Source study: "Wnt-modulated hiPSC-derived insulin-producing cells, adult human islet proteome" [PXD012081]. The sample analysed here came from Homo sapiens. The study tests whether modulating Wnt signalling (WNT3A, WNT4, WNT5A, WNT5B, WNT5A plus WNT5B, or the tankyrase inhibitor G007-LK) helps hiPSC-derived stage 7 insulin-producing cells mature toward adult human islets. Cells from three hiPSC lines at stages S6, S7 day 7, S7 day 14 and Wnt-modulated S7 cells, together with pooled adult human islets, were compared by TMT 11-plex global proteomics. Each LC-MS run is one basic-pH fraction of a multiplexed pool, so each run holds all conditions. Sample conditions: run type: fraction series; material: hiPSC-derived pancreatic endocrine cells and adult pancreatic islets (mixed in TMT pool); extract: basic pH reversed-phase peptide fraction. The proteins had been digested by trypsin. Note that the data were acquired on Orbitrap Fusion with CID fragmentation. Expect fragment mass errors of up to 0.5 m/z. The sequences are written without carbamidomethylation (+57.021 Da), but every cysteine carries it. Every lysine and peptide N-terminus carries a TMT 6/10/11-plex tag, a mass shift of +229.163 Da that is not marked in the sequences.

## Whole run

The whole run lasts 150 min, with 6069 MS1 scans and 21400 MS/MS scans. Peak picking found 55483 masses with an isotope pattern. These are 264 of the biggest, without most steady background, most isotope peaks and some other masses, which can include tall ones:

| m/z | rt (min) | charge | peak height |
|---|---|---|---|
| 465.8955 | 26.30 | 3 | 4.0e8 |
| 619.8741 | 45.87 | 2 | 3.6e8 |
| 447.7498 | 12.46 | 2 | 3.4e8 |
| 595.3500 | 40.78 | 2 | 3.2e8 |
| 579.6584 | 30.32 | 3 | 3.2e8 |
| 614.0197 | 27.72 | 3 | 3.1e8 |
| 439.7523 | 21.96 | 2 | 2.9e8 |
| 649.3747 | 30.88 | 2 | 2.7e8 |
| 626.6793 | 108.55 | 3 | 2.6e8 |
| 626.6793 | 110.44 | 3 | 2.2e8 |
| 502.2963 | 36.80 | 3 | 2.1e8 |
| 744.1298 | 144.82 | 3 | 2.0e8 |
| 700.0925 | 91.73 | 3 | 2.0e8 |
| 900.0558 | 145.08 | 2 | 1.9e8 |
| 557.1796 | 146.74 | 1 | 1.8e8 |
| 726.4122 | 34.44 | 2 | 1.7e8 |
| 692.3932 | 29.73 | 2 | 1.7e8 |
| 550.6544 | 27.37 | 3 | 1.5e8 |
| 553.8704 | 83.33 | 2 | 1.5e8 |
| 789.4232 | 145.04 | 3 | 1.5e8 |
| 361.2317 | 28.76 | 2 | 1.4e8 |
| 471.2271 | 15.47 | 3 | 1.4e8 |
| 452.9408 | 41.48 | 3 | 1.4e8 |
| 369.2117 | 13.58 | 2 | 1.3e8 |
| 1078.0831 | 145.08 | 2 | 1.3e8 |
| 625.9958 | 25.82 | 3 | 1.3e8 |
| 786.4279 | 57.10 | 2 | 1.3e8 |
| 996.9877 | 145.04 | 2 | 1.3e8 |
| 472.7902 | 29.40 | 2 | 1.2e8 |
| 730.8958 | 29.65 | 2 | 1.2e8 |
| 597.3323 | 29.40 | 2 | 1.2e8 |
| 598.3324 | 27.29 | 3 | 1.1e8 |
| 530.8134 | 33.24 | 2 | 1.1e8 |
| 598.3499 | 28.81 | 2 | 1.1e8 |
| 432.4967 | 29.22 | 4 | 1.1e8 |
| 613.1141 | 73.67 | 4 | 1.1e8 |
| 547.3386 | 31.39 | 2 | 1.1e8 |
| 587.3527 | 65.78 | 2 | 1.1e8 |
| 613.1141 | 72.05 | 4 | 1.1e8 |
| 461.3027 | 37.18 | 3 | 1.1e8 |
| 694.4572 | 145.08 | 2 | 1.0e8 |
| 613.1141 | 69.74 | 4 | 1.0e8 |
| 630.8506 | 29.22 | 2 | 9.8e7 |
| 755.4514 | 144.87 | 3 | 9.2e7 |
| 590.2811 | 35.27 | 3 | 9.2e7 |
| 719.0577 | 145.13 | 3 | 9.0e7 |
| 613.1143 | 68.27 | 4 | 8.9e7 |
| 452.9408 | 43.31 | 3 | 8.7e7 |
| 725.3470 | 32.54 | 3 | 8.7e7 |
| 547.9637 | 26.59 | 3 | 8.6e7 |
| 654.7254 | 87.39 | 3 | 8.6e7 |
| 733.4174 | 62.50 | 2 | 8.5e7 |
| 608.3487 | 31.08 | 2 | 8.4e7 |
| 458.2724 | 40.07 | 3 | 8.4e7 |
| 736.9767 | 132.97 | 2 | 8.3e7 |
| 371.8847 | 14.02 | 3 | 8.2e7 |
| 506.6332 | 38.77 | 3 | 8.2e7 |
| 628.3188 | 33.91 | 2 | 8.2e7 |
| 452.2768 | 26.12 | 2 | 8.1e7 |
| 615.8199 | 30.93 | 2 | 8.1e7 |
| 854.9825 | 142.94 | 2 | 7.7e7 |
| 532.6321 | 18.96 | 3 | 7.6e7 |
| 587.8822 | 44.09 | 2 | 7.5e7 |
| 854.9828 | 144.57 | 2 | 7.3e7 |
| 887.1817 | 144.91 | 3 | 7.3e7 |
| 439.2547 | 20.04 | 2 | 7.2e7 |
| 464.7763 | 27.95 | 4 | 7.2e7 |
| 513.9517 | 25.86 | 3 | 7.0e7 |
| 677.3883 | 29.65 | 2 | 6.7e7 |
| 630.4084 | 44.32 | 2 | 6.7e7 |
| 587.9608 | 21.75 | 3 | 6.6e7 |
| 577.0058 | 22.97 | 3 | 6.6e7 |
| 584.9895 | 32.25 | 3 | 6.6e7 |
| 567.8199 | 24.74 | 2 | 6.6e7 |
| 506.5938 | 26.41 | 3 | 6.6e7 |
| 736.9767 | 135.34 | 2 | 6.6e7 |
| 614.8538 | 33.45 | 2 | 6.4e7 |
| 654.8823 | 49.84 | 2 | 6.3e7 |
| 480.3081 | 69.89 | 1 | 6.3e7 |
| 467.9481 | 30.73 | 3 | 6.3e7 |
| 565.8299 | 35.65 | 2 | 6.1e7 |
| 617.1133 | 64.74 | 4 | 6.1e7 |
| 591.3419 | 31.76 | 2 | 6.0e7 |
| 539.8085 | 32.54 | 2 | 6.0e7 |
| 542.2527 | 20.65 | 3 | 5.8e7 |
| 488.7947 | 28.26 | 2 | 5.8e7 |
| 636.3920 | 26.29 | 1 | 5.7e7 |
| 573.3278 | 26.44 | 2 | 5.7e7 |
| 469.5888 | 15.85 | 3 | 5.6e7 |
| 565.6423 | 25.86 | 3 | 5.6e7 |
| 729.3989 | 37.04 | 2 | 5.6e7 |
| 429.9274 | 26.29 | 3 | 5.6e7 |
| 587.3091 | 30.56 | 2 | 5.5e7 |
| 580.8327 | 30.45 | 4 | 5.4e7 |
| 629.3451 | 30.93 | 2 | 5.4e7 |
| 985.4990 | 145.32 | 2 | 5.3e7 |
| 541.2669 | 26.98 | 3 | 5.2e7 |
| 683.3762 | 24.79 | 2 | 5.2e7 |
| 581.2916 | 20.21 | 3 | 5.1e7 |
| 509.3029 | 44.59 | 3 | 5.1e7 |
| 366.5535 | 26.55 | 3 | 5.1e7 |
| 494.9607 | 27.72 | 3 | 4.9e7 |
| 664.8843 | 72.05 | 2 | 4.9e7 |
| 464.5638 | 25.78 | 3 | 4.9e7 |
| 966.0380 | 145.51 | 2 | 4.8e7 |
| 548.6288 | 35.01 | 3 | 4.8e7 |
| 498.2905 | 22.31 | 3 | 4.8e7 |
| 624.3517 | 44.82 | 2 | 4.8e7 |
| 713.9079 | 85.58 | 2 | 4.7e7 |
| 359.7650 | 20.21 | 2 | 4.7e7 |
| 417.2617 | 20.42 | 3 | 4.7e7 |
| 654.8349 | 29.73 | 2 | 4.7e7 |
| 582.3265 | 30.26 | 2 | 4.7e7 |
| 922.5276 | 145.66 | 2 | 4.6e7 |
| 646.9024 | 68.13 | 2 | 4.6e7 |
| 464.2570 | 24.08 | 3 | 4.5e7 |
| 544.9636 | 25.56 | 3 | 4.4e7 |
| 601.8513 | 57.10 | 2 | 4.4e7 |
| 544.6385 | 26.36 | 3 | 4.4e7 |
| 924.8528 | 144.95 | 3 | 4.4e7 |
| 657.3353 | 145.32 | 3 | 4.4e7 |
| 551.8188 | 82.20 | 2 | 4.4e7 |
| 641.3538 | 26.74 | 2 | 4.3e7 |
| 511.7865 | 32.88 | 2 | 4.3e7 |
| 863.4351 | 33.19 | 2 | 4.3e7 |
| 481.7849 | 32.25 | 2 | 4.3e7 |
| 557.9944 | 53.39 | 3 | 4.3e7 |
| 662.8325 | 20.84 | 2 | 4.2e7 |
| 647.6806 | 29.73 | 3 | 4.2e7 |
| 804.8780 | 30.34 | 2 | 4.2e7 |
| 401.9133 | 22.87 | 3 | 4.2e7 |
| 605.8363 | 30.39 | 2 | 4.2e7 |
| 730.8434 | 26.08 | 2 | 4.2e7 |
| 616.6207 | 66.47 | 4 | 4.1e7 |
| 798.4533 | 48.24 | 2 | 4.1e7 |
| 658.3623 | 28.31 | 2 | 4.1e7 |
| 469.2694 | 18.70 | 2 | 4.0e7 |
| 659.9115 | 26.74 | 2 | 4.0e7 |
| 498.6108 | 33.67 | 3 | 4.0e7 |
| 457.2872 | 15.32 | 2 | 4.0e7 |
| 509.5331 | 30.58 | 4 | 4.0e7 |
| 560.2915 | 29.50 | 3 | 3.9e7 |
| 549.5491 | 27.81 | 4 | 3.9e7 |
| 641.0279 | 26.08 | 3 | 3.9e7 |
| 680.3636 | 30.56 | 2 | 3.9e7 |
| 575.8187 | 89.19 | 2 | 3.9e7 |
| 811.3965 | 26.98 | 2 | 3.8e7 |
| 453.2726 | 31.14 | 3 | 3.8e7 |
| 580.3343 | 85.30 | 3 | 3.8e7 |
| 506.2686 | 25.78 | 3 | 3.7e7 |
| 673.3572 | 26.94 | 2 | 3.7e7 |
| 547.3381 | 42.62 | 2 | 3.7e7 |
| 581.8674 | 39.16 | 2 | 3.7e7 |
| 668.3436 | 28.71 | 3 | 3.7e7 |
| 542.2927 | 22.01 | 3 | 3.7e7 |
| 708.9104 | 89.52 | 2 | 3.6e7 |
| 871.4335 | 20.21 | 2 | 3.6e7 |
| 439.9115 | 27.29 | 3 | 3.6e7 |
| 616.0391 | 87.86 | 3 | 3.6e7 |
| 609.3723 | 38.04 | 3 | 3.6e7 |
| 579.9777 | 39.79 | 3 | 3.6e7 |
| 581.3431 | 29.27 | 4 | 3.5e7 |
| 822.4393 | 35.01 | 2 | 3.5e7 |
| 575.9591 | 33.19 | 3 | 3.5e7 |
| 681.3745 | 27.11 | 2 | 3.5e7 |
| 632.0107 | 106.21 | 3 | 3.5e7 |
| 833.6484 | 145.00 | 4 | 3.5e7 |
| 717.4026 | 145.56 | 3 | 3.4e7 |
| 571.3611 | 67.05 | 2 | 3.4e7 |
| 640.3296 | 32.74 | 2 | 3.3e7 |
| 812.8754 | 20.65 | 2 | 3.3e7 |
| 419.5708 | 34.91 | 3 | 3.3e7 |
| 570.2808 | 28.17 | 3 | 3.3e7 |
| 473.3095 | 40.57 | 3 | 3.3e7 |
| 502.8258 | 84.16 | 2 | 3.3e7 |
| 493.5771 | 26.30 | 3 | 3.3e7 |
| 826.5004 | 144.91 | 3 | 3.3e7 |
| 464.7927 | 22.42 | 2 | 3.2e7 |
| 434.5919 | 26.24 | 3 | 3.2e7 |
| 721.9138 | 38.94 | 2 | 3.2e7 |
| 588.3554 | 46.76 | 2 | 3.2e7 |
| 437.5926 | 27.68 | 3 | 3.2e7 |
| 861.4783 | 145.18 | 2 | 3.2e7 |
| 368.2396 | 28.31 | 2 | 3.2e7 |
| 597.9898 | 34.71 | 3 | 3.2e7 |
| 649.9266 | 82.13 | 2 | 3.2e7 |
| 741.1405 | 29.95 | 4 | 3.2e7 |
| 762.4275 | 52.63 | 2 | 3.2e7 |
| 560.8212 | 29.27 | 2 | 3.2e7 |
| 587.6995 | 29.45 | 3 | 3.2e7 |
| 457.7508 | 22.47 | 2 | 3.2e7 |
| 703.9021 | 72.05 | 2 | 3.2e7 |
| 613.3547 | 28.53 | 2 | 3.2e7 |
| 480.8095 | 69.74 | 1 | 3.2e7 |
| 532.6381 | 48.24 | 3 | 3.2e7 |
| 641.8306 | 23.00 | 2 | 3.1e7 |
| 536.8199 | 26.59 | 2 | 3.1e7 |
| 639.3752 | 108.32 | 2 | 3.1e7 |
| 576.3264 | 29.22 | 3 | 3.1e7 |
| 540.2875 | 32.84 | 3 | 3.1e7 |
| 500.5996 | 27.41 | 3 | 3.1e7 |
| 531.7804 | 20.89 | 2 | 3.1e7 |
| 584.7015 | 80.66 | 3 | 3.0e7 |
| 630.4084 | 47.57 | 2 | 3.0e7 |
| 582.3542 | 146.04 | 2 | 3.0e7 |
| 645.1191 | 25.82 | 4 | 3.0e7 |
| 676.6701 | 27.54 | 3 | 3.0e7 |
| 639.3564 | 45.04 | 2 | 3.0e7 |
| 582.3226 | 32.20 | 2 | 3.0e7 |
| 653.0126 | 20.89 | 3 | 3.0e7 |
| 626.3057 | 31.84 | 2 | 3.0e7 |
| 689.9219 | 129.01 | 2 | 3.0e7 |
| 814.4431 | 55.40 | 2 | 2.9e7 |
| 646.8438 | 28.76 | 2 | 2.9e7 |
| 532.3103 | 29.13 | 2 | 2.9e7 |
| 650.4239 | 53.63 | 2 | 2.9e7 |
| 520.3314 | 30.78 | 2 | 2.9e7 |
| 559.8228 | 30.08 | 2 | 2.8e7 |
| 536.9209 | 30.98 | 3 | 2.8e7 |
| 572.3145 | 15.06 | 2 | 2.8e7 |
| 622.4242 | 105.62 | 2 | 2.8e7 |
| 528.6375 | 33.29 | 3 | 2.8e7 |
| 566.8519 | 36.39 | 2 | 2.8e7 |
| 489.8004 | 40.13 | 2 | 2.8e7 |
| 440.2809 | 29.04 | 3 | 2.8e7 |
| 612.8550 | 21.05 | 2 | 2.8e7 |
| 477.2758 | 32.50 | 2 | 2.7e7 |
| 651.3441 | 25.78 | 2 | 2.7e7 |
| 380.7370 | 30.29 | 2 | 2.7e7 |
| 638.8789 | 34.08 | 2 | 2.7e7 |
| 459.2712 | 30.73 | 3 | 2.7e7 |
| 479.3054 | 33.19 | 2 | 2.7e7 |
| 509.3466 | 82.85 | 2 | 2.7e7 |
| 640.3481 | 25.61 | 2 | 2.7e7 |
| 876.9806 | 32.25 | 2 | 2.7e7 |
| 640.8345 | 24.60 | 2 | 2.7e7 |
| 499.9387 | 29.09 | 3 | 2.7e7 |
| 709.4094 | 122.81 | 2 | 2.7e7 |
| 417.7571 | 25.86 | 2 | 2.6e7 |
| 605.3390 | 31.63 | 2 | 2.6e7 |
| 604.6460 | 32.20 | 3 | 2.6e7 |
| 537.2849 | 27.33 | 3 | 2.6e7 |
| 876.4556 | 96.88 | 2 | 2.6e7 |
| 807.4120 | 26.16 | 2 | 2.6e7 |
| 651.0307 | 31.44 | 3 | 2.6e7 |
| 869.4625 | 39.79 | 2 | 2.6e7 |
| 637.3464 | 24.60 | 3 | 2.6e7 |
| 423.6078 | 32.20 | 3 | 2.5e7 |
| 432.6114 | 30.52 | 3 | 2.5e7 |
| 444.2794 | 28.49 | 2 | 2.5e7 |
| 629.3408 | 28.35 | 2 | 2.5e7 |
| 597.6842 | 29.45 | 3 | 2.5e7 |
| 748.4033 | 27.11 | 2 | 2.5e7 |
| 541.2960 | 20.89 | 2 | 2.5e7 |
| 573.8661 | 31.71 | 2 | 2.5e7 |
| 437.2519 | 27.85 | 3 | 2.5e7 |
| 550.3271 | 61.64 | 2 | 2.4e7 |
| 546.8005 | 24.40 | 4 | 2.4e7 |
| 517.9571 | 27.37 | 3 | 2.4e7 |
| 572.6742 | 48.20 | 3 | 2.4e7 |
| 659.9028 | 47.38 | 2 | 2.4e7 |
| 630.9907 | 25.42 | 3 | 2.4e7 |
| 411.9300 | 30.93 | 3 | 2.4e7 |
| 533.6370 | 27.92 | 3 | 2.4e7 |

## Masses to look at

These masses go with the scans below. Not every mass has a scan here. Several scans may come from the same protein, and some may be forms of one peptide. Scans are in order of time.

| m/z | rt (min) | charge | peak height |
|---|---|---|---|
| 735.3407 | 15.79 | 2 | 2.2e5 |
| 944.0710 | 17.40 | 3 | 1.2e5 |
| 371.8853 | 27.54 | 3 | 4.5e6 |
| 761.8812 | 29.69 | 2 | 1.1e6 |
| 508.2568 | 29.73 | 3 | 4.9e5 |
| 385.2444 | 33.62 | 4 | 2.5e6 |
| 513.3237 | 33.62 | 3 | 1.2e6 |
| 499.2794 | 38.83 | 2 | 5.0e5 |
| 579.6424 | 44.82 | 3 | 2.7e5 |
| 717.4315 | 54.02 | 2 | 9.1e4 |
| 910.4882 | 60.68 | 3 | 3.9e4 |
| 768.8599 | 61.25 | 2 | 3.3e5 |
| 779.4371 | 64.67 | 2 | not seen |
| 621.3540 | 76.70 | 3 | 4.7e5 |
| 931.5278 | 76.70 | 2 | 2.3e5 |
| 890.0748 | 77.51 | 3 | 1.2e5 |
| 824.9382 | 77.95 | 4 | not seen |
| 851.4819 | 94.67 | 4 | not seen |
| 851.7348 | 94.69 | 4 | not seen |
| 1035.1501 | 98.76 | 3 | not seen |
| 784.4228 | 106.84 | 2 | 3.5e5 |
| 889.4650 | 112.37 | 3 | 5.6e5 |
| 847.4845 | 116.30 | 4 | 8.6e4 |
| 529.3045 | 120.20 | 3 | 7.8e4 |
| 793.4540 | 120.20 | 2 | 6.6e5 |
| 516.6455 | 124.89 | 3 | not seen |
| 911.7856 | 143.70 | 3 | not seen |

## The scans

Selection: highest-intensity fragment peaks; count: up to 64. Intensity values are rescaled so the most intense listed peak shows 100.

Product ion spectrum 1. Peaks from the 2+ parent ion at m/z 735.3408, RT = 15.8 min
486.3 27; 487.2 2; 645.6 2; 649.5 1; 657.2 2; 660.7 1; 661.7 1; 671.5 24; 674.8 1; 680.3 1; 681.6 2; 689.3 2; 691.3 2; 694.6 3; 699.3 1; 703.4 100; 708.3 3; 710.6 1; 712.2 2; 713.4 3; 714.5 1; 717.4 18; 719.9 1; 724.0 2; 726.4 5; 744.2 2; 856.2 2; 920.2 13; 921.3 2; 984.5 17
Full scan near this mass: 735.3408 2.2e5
Marked peaks:
- 486.3: y4
- 984.5: b6
- 726.4: precursor-H2O 2+
- 487.2: y4 isotope
Leading candidate: CM[+15.9949]QGM[+15.9949]DPITR (0.60)

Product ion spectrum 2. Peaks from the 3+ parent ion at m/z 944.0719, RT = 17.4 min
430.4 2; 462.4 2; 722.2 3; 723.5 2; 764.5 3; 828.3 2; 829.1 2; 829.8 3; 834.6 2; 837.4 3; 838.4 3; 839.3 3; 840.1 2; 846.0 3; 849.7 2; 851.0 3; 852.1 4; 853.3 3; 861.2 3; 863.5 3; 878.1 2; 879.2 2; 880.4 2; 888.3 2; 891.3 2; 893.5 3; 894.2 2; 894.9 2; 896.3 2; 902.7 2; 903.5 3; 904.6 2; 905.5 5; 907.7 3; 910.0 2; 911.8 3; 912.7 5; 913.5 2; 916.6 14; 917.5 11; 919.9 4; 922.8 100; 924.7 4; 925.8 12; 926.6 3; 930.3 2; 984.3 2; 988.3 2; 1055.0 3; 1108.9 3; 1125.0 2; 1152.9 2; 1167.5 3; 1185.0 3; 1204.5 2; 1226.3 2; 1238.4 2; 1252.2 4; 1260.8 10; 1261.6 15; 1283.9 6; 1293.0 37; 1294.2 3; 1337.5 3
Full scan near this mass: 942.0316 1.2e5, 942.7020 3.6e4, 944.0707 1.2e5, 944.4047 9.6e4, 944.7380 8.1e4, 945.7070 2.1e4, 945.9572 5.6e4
Marked peaks:
- 1293.0: b19 2+
- 925.8: b13 2+
- 722.2: y6
- 1055.0: b15 2+
Leading candidate: ESRQEEM[+15.9949]NSQQEEEEMETDAR (0.90)

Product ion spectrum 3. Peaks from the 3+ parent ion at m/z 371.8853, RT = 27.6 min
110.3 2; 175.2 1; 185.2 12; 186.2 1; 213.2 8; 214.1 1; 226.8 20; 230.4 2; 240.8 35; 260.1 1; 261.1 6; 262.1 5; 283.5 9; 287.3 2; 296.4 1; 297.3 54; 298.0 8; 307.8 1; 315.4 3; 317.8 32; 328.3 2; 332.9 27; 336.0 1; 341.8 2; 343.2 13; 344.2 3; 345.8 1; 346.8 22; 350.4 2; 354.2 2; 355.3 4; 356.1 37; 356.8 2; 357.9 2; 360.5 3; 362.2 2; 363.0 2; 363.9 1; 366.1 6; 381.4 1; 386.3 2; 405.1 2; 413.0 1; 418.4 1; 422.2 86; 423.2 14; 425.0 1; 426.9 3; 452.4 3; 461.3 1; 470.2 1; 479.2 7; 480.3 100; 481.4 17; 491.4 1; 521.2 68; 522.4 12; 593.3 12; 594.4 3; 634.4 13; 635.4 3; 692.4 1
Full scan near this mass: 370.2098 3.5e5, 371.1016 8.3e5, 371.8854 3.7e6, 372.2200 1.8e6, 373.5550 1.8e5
Marked peaks:
- 480.3: b2
- 422.2: y3
- 521.2: y4
- 297.3: b3 2+
- 240.8: b2 2+
- 317.8: y5 2+
- 346.8: b4 2+
- 481.4: b2 isotope
- 423.2: y3 isotope
- 634.4: y5
- 343.2: b1
- 593.3: b3
- 522.4: y4 isotope
- 261.1: y4 2+
- 594.4: b3 isotope
- 426.9: b5 2+
- 452.4: a2
- 635.4: y5 isotope
- 386.3: y6 2+
Leading candidate: IHLVCSR (0.99)

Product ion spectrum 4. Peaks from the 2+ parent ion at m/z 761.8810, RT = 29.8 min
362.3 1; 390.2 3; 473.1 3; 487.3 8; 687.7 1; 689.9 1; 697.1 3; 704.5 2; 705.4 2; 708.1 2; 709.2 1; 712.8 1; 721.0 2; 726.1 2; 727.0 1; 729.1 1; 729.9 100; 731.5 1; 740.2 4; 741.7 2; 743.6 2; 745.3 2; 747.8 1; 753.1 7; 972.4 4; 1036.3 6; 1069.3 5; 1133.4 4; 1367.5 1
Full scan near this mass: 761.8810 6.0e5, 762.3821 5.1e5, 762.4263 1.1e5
Marked peaks:
- 487.3: y4 or b2
- 753.1: precursor-H2O 2+
- 1133.4: y10
- 390.2: b1
- 705.4: a4
Leading candidate: CPM[+15.9949]VTSDIAQR (0.90)

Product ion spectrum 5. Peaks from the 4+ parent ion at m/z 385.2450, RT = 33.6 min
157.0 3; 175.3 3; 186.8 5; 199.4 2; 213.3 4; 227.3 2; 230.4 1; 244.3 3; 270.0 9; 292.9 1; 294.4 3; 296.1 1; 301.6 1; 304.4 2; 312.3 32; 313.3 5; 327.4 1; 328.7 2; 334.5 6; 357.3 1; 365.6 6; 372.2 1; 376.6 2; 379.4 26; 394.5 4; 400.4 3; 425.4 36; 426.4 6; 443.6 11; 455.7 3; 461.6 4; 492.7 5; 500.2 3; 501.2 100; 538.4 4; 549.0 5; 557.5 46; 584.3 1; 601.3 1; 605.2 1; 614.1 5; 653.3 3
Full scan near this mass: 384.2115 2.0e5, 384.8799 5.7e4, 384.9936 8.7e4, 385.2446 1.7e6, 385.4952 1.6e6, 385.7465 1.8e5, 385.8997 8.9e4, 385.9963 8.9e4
Marked peaks:
- 501.2: b5 2+
- 557.5: b6 2+
- 425.4: y3
- 312.3: y2
- 379.4: b3 2+
- 443.6: b4 2+
- 270.0: y4 2+
- 426.4: y3 isotope
- 614.1: b7 2+
- 538.4: y4
- 175.3: y1
- 653.3: y5
- 400.4: b2
Leading candidate: GIKQDLIHR (0.99)

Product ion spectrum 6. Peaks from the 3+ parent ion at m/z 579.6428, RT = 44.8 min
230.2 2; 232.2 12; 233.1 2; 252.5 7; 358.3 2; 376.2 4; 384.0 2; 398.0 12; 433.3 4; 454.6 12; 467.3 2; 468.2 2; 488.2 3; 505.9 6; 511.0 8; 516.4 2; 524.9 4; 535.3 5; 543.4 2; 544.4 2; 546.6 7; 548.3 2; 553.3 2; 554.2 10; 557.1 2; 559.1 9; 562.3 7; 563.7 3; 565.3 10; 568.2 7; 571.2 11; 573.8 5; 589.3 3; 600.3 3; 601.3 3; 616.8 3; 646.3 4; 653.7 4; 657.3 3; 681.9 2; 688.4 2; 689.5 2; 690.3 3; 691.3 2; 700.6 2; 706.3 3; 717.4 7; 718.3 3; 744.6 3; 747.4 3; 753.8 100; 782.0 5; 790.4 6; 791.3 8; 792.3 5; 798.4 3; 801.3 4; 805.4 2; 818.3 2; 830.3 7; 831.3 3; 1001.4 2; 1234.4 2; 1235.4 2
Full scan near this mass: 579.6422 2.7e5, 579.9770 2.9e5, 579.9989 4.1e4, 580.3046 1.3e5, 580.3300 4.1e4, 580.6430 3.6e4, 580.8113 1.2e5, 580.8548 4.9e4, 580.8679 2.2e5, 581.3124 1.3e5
Marked peaks:
- 753.8: b12 2+
- 232.2: y2
- 454.6: y13-H2O 3+ or y13-NH3 3+
- 717.4: y6
- 782.0: b13 2+
- 747.4: b5
- 718.3: y6 isotope
- 543.4: b3
Leading candidate: EAIGFATTVDRDGR (0.99)

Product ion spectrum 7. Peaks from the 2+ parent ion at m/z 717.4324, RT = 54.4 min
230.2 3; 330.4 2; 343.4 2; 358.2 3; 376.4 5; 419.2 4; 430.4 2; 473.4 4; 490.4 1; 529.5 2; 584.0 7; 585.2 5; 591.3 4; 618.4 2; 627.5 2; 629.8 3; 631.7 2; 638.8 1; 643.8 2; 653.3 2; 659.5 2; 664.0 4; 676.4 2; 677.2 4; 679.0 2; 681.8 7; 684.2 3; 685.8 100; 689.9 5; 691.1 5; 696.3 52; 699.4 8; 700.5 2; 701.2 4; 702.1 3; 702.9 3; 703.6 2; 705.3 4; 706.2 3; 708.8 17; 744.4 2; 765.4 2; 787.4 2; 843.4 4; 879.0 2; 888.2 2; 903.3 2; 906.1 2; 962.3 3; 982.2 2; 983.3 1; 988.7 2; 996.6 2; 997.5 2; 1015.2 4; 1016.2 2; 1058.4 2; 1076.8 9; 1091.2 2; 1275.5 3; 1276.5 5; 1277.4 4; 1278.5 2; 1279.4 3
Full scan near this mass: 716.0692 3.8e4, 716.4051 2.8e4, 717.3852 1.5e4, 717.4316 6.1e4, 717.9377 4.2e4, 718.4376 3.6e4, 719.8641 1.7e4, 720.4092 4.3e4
Marked peaks:
- 1076.8: y7
- 699.4: b4
- 376.4: y1
- 700.5: b4 isotope
Leading candidate: QNINIM[+15.9949]VK (0.90)

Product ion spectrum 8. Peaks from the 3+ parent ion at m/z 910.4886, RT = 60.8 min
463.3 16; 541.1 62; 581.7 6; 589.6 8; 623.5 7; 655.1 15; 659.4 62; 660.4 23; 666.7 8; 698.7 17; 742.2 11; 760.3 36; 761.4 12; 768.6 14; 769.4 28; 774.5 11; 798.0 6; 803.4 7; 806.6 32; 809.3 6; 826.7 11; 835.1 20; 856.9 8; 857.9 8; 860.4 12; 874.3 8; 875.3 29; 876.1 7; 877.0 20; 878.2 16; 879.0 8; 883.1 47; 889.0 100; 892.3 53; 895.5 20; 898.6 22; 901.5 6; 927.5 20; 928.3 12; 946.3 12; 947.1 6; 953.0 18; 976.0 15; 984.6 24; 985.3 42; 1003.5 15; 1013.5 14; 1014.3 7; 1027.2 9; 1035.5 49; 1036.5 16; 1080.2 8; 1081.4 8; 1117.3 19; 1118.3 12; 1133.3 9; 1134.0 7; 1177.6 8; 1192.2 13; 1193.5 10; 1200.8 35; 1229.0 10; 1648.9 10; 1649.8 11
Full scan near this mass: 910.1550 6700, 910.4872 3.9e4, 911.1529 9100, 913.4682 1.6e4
Marked peaks:
- 659.4: y4
- 892.3: b13 2+
- 1035.5: b16 2+
- 985.3: b15 2+
- 760.3: y5
- 806.6: b11 2+
- 875.3: y6
- 660.4: y4 isotope
- 835.1: b12 2+
- 927.5: b14 2+
- 1117.3: y9
- 463.3: y2
- 655.1: b8 2+
- 976.0: b15-H2O 2+
- 761.4: y5 isotope
- 1118.3: y9 isotope
- 946.3: y7
- 860.4: b4-H2O or y15-H2O 2+
- 742.2: b10 2+ or y5-H2O
- 1133.3: b18 2+
- 1177.6: b7
- 589.6: b7 2+
- 623.5: y10 2+
- 876.1: y6 isotope
- 947.1: y7 isotope
Leading candidate: KGSM[+15.9949]ISVMSSEGNADTPVSK at M+1 (0.75); KGSMISVM[+15.9949]SSEGNADTPVSK at M+1 (0.25)
The doubt is over which residue is modified.

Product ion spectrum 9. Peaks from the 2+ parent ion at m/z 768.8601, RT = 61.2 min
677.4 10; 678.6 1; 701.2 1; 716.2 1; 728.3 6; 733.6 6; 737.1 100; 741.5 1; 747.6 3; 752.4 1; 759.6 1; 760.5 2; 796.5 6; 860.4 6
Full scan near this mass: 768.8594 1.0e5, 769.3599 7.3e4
Marked peaks:
- 677.4: b4
- 860.4: y6
Leading candidate: NAFDYFNNM[+15.9949]R (0.60)

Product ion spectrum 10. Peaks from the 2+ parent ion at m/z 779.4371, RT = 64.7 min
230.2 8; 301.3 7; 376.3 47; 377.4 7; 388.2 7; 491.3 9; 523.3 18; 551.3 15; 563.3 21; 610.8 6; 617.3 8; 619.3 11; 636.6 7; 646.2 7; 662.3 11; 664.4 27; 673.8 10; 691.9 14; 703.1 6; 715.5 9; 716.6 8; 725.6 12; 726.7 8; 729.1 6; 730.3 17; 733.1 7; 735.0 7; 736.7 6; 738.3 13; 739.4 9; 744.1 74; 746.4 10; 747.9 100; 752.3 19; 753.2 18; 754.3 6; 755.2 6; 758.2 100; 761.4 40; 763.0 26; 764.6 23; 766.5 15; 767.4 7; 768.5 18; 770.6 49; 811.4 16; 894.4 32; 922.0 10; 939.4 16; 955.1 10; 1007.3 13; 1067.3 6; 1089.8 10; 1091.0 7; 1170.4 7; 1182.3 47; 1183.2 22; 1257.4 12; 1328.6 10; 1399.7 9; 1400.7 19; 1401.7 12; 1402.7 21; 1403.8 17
Marked peaks:
- 770.6: precursor-H2O 2+
- 376.3: y1
- 1182.3: b8
- 894.4: y5
- 664.4: b4
- 1183.2: b8 isotope
- 523.3: a3
- 730.3: y4-NH3
- 811.4: b5
- 939.4: b6
- 551.3: b3
- 1007.3: y6
- 1257.4: y8
- 619.3: y3
- 491.3: y2
- 377.4: y1 isotope
- 388.2: b2
- 301.3: b1
- 646.2: b4-H2O
- 1170.4: y7
- 1067.3: b7
Leading candidate: ASYLFQQDK (0.99)

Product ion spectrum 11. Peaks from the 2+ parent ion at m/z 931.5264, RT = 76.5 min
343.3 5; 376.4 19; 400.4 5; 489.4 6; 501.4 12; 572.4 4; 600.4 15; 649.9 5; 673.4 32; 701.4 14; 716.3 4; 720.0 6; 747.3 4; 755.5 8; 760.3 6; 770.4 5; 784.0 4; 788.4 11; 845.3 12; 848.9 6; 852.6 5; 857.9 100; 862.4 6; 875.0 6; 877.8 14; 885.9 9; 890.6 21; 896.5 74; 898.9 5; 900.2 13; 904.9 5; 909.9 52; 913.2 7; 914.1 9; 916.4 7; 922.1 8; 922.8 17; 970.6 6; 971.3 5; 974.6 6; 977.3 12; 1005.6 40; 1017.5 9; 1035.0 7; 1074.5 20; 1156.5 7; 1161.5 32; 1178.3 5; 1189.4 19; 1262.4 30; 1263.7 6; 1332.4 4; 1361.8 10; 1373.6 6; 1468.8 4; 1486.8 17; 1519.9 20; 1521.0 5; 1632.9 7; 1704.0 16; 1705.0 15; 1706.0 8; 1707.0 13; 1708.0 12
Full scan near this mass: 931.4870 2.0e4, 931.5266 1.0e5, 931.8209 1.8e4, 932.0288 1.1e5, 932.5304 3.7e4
Marked peaks:
- 857.9: y6
- 1005.6: b8
- 1161.5: y9
- 673.4: y4
- 1262.4: y10
- 1074.5: y8
- 1519.9: y13
- 376.4: y1
- 1189.4: b10
- 922.8: precursor-H2O 2+
- 1486.8: b13
- 600.4: b4
- 701.4: b5
- 501.4: b3
- 845.3: b7
- 788.4: b6
- 1361.8: y11
- 1017.5: y7
- 489.4: y2
- 1373.6: b12
- 343.3: b1
- 1521.0: y13 isotope
- 770.4: b6-H2O
- 400.4: b2
- 572.4: a4
- 1468.8: b13-H2O
Leading candidate: IGTVTSGCPSPSLK (0.99)

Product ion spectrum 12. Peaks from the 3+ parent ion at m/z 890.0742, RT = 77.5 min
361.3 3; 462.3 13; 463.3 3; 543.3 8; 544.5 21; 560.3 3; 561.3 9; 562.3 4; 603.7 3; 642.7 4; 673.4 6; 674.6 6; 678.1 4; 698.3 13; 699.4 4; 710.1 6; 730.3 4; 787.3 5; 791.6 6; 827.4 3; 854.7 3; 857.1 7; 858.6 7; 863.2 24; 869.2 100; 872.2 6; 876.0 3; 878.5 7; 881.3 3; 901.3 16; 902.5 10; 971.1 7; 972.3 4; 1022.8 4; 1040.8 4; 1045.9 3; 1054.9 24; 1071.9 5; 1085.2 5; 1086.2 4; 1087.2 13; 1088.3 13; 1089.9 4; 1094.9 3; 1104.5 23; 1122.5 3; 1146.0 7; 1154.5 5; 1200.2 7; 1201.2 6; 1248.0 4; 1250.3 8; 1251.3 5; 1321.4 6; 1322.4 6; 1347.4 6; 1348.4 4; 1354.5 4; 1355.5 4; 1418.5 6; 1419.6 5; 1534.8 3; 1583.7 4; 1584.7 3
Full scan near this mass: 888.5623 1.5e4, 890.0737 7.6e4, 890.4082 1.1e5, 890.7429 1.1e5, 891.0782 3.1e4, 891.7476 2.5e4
Marked peaks:
- 1054.9: y18 2+ or b18 2+
- 1104.5: b19 2+
- 544.5: b9 2+
- 901.3: b8
- 462.3: y3
- 698.3: y5
- 1087.2: b9
- 902.5: b8 isotope
- 561.3: y4
- 1250.3: b10
- 673.4: b5
- 1418.5: y12
- 1347.4: y11
- 1321.4: b11
- 1322.4: b11 isotope
- 1419.6: y12 isotope
- 1251.3: b10 isotope
- 787.3: b7
- 1154.5: b20 2+
- 1348.4: y11 isotope
- 730.3: b6
- 699.4: y5 isotope
- 1583.7: b13
- 562.3: y4 isotope
- 463.3: y3 isotope
- 1584.7: b13 isotope
- 361.3: y2
- 827.4: y6
- 560.3: b4
Leading candidate: SEGGLGGNWYAM[+15.9949]DNSGEHVTWR (0.99)

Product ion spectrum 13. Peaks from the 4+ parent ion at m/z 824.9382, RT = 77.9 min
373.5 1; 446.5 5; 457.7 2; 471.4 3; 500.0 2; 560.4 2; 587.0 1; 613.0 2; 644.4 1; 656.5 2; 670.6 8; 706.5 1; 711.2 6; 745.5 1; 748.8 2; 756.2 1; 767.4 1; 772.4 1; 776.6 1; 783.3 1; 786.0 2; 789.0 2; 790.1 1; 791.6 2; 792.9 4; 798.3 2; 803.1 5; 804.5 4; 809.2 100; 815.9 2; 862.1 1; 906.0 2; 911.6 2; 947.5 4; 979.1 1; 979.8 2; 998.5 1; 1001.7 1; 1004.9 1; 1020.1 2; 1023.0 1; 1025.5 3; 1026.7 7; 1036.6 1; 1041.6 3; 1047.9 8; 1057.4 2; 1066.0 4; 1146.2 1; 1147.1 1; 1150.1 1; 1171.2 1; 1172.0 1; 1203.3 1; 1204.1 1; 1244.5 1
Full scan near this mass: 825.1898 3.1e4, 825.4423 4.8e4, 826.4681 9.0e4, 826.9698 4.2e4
Marked peaks:
- 670.6: b9 2+
- 446.5: y5 2+
- 471.4: b5 2+
- 791.6: y11 2+
- 906.0: y14 2+
Leading candidate: SAKPVGPEDM[+15.9949]GATAVYELDTEKER (0.99)

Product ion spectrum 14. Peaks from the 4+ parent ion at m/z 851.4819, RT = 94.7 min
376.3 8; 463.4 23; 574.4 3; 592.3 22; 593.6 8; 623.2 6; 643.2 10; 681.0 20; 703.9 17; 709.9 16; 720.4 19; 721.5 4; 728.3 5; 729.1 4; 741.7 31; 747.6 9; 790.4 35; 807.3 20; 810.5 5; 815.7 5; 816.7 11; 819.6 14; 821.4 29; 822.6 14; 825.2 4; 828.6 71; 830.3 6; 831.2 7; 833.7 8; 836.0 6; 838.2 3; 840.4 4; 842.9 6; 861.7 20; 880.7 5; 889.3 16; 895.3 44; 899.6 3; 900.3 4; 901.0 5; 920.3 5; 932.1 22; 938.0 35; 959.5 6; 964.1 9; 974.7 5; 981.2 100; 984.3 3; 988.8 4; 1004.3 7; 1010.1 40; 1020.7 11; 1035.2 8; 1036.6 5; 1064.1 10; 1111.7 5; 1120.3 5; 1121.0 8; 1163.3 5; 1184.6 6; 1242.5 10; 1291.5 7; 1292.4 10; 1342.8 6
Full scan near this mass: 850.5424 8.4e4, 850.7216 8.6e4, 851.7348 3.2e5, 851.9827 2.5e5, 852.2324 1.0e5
Marked peaks:
- 981.2: b20 3+
- 828.6: b16 3+
- 895.3: b18 3+
- 1010.1: b21 3+
- 790.4: b15 3+
- 938.0: b19 3+
- 821.4: y5
- 463.4: y2
- 592.3: y3
- 681.0: b12 3+
- 861.7: b17 3+
- 720.4: y4
- 709.9: b13 3+
- 1020.7: b12 2+
- 643.2: b11 3+
- 1064.1: b13 2+
- 1242.5: b16 2+
- 747.6: b14 3+
- 964.1: b11 2+
- 376.3: y1
- 1184.6: b15 2+
- 1111.7: b14-H2O 2+
- 974.7: y15 2+
- 900.3: b10 2+
- 721.5: y4 isotope
- 574.4: y3-H2O
Leading candidate: KGNKEPNPM[+15.9949]VQLSIQDVTQESK (0.99)

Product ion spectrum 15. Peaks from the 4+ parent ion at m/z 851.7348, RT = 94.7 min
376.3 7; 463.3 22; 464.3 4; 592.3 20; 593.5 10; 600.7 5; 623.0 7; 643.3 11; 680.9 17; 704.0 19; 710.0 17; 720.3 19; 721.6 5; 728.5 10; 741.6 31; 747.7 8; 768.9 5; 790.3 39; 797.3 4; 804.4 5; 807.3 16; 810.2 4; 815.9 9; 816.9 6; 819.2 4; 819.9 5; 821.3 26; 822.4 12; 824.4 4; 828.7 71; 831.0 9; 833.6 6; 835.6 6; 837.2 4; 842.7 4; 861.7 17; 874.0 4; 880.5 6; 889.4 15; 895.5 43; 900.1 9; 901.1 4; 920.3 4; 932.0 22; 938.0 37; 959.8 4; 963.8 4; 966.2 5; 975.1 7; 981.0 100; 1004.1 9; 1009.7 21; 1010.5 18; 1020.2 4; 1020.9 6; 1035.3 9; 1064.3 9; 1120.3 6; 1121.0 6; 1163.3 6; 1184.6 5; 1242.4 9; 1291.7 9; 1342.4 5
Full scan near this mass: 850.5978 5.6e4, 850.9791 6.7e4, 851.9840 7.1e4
Marked peaks:
- 981.0: b20 3+
- 828.7: b16 3+
- 895.5: b18 3+
- 790.3: b15 3+
- 938.0: b19 3+
- 821.3: y5
- 463.3: y2
- 592.3: y3
- 720.3: y4
- 861.7: b17 3+
- 680.9: b12 3+
- 710.0: b13 3+
- 822.4: y5 isotope
- 643.3: b11 3+
- 593.5: y3 isotope
- 728.5: b7 2+
- 1291.7: b17 2+
- 1064.3: b13 2+
- 900.1: b10 2+
- 1035.3: y7
- 1242.4: b16 2+
- 376.3: y1
- 623.0: b5 2+
- 1184.6: b15 2+
- 1342.4: b18 2+
- 804.4: y5-NH3
- 464.3: y2 isotope
Leading candidate: KGNKEPNPM[+15.9949]VQLSIQDVTQESK at M+1 (0.85); KGNKEPNP[+15.9949]MVQLSIQDVTQESK at M+1 (0.10)
The doubt is over which residue is modified.

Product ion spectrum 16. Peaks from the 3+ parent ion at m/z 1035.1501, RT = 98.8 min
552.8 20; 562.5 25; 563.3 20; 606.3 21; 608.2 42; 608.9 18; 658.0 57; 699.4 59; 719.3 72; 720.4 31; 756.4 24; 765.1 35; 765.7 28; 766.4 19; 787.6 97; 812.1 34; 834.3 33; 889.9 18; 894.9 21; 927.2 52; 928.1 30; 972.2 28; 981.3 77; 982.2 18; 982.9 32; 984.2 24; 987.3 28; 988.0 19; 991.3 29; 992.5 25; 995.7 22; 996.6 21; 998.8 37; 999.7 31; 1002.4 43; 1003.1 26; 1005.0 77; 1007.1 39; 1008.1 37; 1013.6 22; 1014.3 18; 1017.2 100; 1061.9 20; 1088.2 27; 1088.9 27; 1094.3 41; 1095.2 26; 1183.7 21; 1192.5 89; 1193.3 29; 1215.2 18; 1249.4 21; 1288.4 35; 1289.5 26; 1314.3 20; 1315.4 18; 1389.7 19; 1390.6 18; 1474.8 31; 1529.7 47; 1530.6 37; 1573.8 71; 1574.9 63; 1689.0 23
Marked peaks:
- 787.6: y15 2+
- 1192.5: b19 2+
- 981.3: y9
- 1005.0: b16 2+
- 719.3: y7
- 1573.8: y15
- 1574.9: y15 isotope
- 927.2: b6
- 608.2: b8 2+
- 1094.3: y10
- 765.1: b11 2+
- 1288.4: y12
- 812.1: b5
- 834.3: y8
- 720.4: y7 isotope
- 928.1: b6 isotope
- 1088.9: y20 2+
- 1095.2: y10 isotope
- 1289.5: y12 isotope
- 995.7: b16-H2O 2+
- 606.3: y6
- 1249.4: b20 2+
- 894.9: y17 2+
- 1183.7: b19-H2O 2+ or b19-NH3 2+
- 1314.3: b9
- 1389.7: y13
- 982.2: y9 isotope
- 1215.2: b8
- 1390.6: y13 isotope
- 1315.4: b9 isotope
Leading candidate: SNEHDDCQVTNPSTGHLFDLSSLSGR at M+1 (0.85); SNEHDDCQVTN[+0.9840]PSTGHLFDLSSLSGR (0.15)
Deamidation and a 13C precursor both add about 1 Da.

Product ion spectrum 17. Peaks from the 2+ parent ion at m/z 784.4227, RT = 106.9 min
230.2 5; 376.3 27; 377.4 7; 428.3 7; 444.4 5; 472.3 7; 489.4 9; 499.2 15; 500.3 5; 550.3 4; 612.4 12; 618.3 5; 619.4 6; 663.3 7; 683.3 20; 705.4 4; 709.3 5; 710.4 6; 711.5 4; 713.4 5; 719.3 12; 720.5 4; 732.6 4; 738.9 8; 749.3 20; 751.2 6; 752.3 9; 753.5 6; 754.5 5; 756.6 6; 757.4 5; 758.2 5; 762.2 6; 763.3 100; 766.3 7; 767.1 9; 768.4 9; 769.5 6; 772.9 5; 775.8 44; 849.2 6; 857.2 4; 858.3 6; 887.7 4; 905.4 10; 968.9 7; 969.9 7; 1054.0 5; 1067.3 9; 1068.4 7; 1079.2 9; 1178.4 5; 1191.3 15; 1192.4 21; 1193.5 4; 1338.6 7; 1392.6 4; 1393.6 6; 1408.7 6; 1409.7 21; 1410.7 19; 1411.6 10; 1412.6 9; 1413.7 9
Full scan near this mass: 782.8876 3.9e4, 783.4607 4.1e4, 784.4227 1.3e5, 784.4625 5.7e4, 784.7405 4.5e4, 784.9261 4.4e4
Marked peaks:
- 376.3: y1
- 1192.4: b7
- 719.3: y4
- 905.4: y5
- 489.4: y2
- 1079.2: b6
- 377.4: y1 isotope
- 472.3: y2-NH3
- 663.3: b3
- 849.2: b4
- 618.3: y3
- 720.5: y4 isotope
- 550.3: b2
- 1193.5: b7 isotope
Leading candidate: CCLWTELK (0.99)

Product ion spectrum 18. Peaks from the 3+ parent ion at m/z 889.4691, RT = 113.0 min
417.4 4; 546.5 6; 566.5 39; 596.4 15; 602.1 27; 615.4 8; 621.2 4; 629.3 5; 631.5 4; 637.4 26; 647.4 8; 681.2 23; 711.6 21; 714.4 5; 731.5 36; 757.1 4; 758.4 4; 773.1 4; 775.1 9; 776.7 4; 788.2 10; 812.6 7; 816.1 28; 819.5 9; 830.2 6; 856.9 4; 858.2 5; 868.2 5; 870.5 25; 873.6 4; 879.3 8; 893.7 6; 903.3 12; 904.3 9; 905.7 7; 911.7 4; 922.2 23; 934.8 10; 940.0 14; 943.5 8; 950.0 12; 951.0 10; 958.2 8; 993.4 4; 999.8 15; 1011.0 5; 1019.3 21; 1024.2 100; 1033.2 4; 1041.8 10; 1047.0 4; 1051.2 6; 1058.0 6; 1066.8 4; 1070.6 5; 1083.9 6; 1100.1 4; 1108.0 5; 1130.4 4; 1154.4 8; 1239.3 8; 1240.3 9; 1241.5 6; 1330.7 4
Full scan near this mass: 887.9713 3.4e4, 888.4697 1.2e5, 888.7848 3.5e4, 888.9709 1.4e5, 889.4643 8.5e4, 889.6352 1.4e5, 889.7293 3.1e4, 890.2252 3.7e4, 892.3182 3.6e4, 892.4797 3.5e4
Marked peaks: no ion series assigned
Leading candidate: unidentified

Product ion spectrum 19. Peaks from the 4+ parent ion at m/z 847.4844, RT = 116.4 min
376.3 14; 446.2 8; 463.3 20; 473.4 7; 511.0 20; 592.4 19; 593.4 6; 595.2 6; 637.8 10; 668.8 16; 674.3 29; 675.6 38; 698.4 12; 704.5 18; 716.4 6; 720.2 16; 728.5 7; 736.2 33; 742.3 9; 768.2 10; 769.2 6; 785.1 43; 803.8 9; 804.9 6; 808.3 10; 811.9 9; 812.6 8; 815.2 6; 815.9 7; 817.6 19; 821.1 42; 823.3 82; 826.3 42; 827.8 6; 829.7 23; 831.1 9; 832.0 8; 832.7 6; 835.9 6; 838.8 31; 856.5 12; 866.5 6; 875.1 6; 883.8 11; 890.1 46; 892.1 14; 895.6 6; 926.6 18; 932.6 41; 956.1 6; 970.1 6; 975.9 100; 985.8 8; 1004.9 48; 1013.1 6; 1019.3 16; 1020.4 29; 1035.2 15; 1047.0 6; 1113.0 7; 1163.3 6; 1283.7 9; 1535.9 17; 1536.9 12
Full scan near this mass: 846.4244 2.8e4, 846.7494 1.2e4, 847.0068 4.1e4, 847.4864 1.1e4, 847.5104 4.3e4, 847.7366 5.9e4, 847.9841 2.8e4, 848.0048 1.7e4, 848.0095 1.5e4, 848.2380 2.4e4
Relative to scan 14, this peptide measures about 15.99 Da lighter. The peaks in common include that scan's y1, y2, y3, y4 and y5. Moved by the same mass, divided by the ion's charge: scan 14's b10 2+ to 892.1, b11 2+ to 956.1, b11 3+ to 637.8, b12 3+ to 675.6, b13 3+ to 704.5.
Marked peaks:
- 823.3: b16 3+
- 890.1: b18 3+
- 785.1: b15 3+
- 821.1: y5
- 932.6: b19 3+
- 675.6: b12 3+
- 463.3: y2
- 592.4: y3
- 704.5: b13 3+
- 720.2: y4
- 1035.2: y7
- 892.1: b10 2+
- 376.3: y1
- 637.8: b11 3+
- 1283.7: b17 2+
- 742.3: b14 3+
- 446.2: y2-NH3
- 728.5: b7 2+
- 1163.3: y8
- 593.4: y3 isotope
- 1047.0: b13-H2O 2+
- 956.1: b11 2+
Leading candidate: KGNKEPNPMVQLSIQDVTQESK (0.99)

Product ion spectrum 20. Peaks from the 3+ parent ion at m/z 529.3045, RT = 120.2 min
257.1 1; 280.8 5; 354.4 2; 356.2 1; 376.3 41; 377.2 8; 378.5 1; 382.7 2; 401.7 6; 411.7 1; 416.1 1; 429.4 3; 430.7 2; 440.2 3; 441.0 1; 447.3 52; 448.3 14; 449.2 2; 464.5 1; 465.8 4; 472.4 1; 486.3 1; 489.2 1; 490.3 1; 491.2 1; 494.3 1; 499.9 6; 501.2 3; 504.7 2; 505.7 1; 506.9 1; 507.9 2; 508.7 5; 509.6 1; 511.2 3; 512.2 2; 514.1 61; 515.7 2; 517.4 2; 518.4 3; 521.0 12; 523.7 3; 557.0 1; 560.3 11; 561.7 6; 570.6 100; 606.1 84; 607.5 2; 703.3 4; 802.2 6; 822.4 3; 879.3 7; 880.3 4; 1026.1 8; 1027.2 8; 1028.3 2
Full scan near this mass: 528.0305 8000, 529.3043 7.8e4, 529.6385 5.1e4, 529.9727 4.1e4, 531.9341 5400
Marked peaks:
- 570.6: b8 2+
- 606.1: b9 2+
- 514.1: b7 2+
- 447.3: y2 or y6 2+
- 376.3: y1
- 521.0: y7 2+
- 560.3: y3
- 377.2: y1 isotope
- 879.3: b6
- 280.8: y3 2+
- 880.3: b6 isotope
- 518.4: a3
- 822.4: b5
- 440.2: b6 2+
Leading candidate: TTNFEGFLAK (0.99)

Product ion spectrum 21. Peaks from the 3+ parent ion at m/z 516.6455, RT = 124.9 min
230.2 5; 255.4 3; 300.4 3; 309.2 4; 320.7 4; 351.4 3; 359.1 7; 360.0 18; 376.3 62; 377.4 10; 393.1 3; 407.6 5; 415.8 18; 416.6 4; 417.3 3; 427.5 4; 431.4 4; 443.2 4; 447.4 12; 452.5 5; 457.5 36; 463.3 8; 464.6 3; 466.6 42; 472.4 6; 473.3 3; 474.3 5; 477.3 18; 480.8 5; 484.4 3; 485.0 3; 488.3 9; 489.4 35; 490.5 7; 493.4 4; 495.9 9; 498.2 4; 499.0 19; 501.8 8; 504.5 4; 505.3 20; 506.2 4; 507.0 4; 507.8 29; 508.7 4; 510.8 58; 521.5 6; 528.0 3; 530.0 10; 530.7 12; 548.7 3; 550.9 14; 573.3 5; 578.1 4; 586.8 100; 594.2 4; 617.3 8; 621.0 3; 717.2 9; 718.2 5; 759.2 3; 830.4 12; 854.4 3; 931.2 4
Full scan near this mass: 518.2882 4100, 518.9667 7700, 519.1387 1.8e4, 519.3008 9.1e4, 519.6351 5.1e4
Marked peaks:
- 586.8: b8 2+
- 376.3: y1
- 510.8: precursor-H2O 3+
- 466.6: b6 2+
- 457.5: b6-H2O 2+
- 489.4: y2
- 360.0: y4 2+
- 415.8: b5 2+
- 530.7: b7 2+
- 830.4: b5
- 377.4: y1 isotope
- 717.2: b4
- 617.3: y3
- 490.5: y2 isotope
- 480.8: y6 2+
- 594.2: y8 2+
Leading candidate: MNIELTQLK (0.99)

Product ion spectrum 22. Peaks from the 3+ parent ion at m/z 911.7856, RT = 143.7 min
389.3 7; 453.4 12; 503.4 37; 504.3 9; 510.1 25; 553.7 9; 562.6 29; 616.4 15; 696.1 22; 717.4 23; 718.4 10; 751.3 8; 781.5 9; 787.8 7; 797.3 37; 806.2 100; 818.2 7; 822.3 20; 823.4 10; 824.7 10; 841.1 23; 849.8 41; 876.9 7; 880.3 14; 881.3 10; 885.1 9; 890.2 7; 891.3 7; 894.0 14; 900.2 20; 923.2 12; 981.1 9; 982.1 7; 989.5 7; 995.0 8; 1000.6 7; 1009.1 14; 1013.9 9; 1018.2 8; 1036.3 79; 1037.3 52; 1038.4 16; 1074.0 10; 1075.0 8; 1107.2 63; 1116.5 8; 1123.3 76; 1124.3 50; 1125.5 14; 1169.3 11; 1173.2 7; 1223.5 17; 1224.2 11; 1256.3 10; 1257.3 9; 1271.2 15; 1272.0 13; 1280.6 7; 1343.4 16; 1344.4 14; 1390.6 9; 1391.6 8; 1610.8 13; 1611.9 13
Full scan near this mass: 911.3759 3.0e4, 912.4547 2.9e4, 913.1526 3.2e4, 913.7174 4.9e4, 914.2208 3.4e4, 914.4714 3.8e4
Marked peaks:
- 806.2: y14 2+
- 1036.3: b7
- 1123.3: b8
- 1107.2: b18-H2O 2+
- 1037.3: b7 isotope
- 1124.3: b8 isotope
- 849.8: y15 2+
- 503.4: y4
- 717.4: y6
- 696.1: b11 2+
- 822.3: b5
- 1223.5: b20 2+
- 1343.4: y11
- 616.4: y5
- 1271.2: b21-H2O 2+
- 1344.4: y11 isotope
- 880.3: y7
- 1009.1: b16 2+
- 1611.9: y14 isotope
- 1610.8: y14
- 923.2: b6
- 1169.3: y9
- 1256.3: y10
- 718.4: y6 isotope
- 823.4: b5 isotope
- 1390.6: b11
- 1257.3: y10 isotope
- 504.3: y4 isotope
- 1116.5: b18 2+
- 751.3: b4
- 1391.6: b11 isotope
- 1280.6: b21 2+
- 1173.2: b19 2+
- 389.3: y3
Leading candidate: TCM[+15.9949]IATISPGISSCEYTLNTLR (0.99)

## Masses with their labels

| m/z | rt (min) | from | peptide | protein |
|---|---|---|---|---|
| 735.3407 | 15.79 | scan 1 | CM[+15.9949]QGM[+15.9949]DPITR (uncertain) | UBR2, if the peptide is right |
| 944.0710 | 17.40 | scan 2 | ESRQEEM[+15.9949]NSQQEEEEMETDAR | SF3B2 |
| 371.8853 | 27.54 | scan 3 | IHLVCSR | IGF2R |
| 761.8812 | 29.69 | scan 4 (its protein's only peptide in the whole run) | CPM[+15.9949]VTSDIAQR | ZNF644 (rests on one peptide) |
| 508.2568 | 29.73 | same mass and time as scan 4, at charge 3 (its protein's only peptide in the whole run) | CPM[+15.9949]VTSDIAQR | ZNF644 (rests on one peptide) |
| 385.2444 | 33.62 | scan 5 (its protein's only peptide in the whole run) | GIKQDLIHR | SARNP (rests on one peptide) |
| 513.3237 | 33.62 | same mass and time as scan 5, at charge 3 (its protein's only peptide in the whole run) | GIKQDLIHR | SARNP (rests on one peptide) |
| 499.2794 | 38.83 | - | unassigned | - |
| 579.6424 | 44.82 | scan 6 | EAIGFATTVDRDGR | UBR2 |
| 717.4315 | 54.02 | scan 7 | QNINIM[+15.9949]VK | VPS13C |
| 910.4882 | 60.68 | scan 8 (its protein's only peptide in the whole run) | KGSM[+15.9949]ISVMSSEGNADTPVSK at M+1 (site uncertain) | NF1 (rests on one peptide) |
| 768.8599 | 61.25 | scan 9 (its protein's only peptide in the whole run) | NAFDYFNNM[+15.9949]R (uncertain) | WDR44, if the peptide is right (rests on one peptide) |
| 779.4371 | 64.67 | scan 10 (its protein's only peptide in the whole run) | ASYLFQQDK | CSAD (or a close relative) (rests on one peptide) |
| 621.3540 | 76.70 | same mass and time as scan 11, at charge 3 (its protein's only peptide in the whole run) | IGTVTSGCPSPSLK | AMT (rests on one peptide) |
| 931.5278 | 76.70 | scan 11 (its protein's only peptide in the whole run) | IGTVTSGCPSPSLK | AMT (rests on one peptide) |
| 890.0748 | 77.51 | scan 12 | SEGGLGGNWYAM[+15.9949]DNSGEHVTWR | IGF2R |
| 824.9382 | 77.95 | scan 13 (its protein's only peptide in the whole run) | SAKPVGPEDM[+15.9949]GATAVYELDTEKER | RNF113A (rests on one peptide) |
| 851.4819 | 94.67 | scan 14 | KGNKEPNPM[+15.9949]VQLSIQDVTQESK | ESYT1 |
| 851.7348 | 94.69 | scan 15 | KGNKEPNPM[+15.9949]VQLSIQDVTQESK at M+1 (site uncertain) | ESYT1 |
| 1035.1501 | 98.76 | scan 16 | SNEHDDCQVTNPSTGHLFDLSSLSGR at M+1 | IGF2R |
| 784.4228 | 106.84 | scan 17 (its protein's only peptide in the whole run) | CCLWTELK | HAUS5 (rests on one peptide) |
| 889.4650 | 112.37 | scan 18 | unassigned | - |
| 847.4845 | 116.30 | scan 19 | KGNKEPNPMVQLSIQDVTQESK | ESYT1 |
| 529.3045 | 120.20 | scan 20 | TTNFEGFLAK | VPS53 |
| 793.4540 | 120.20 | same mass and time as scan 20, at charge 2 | TTNFEGFLAK | VPS53 |
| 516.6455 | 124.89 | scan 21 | MNIELTQLK | VPS13C |
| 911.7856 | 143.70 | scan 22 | TCM[+15.9949]IATISPGISSCEYTLNTLR | KIF2C |

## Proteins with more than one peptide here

- Scans 3, 12 and 16: 3 peptides of Cation-independent mannose-6-phosphate receptor (IGF2R, P11717). These scans cover residues 786-807, 889-895 and 1510-1535 of its 2491 residues.
- Scans 7 and 21: 2 peptides of Intermembrane lipid transfer protein VPS13C (VPS13C, Q709C8). These scans cover residues 1807-1815 and 2191-2198 of its 3753 residues.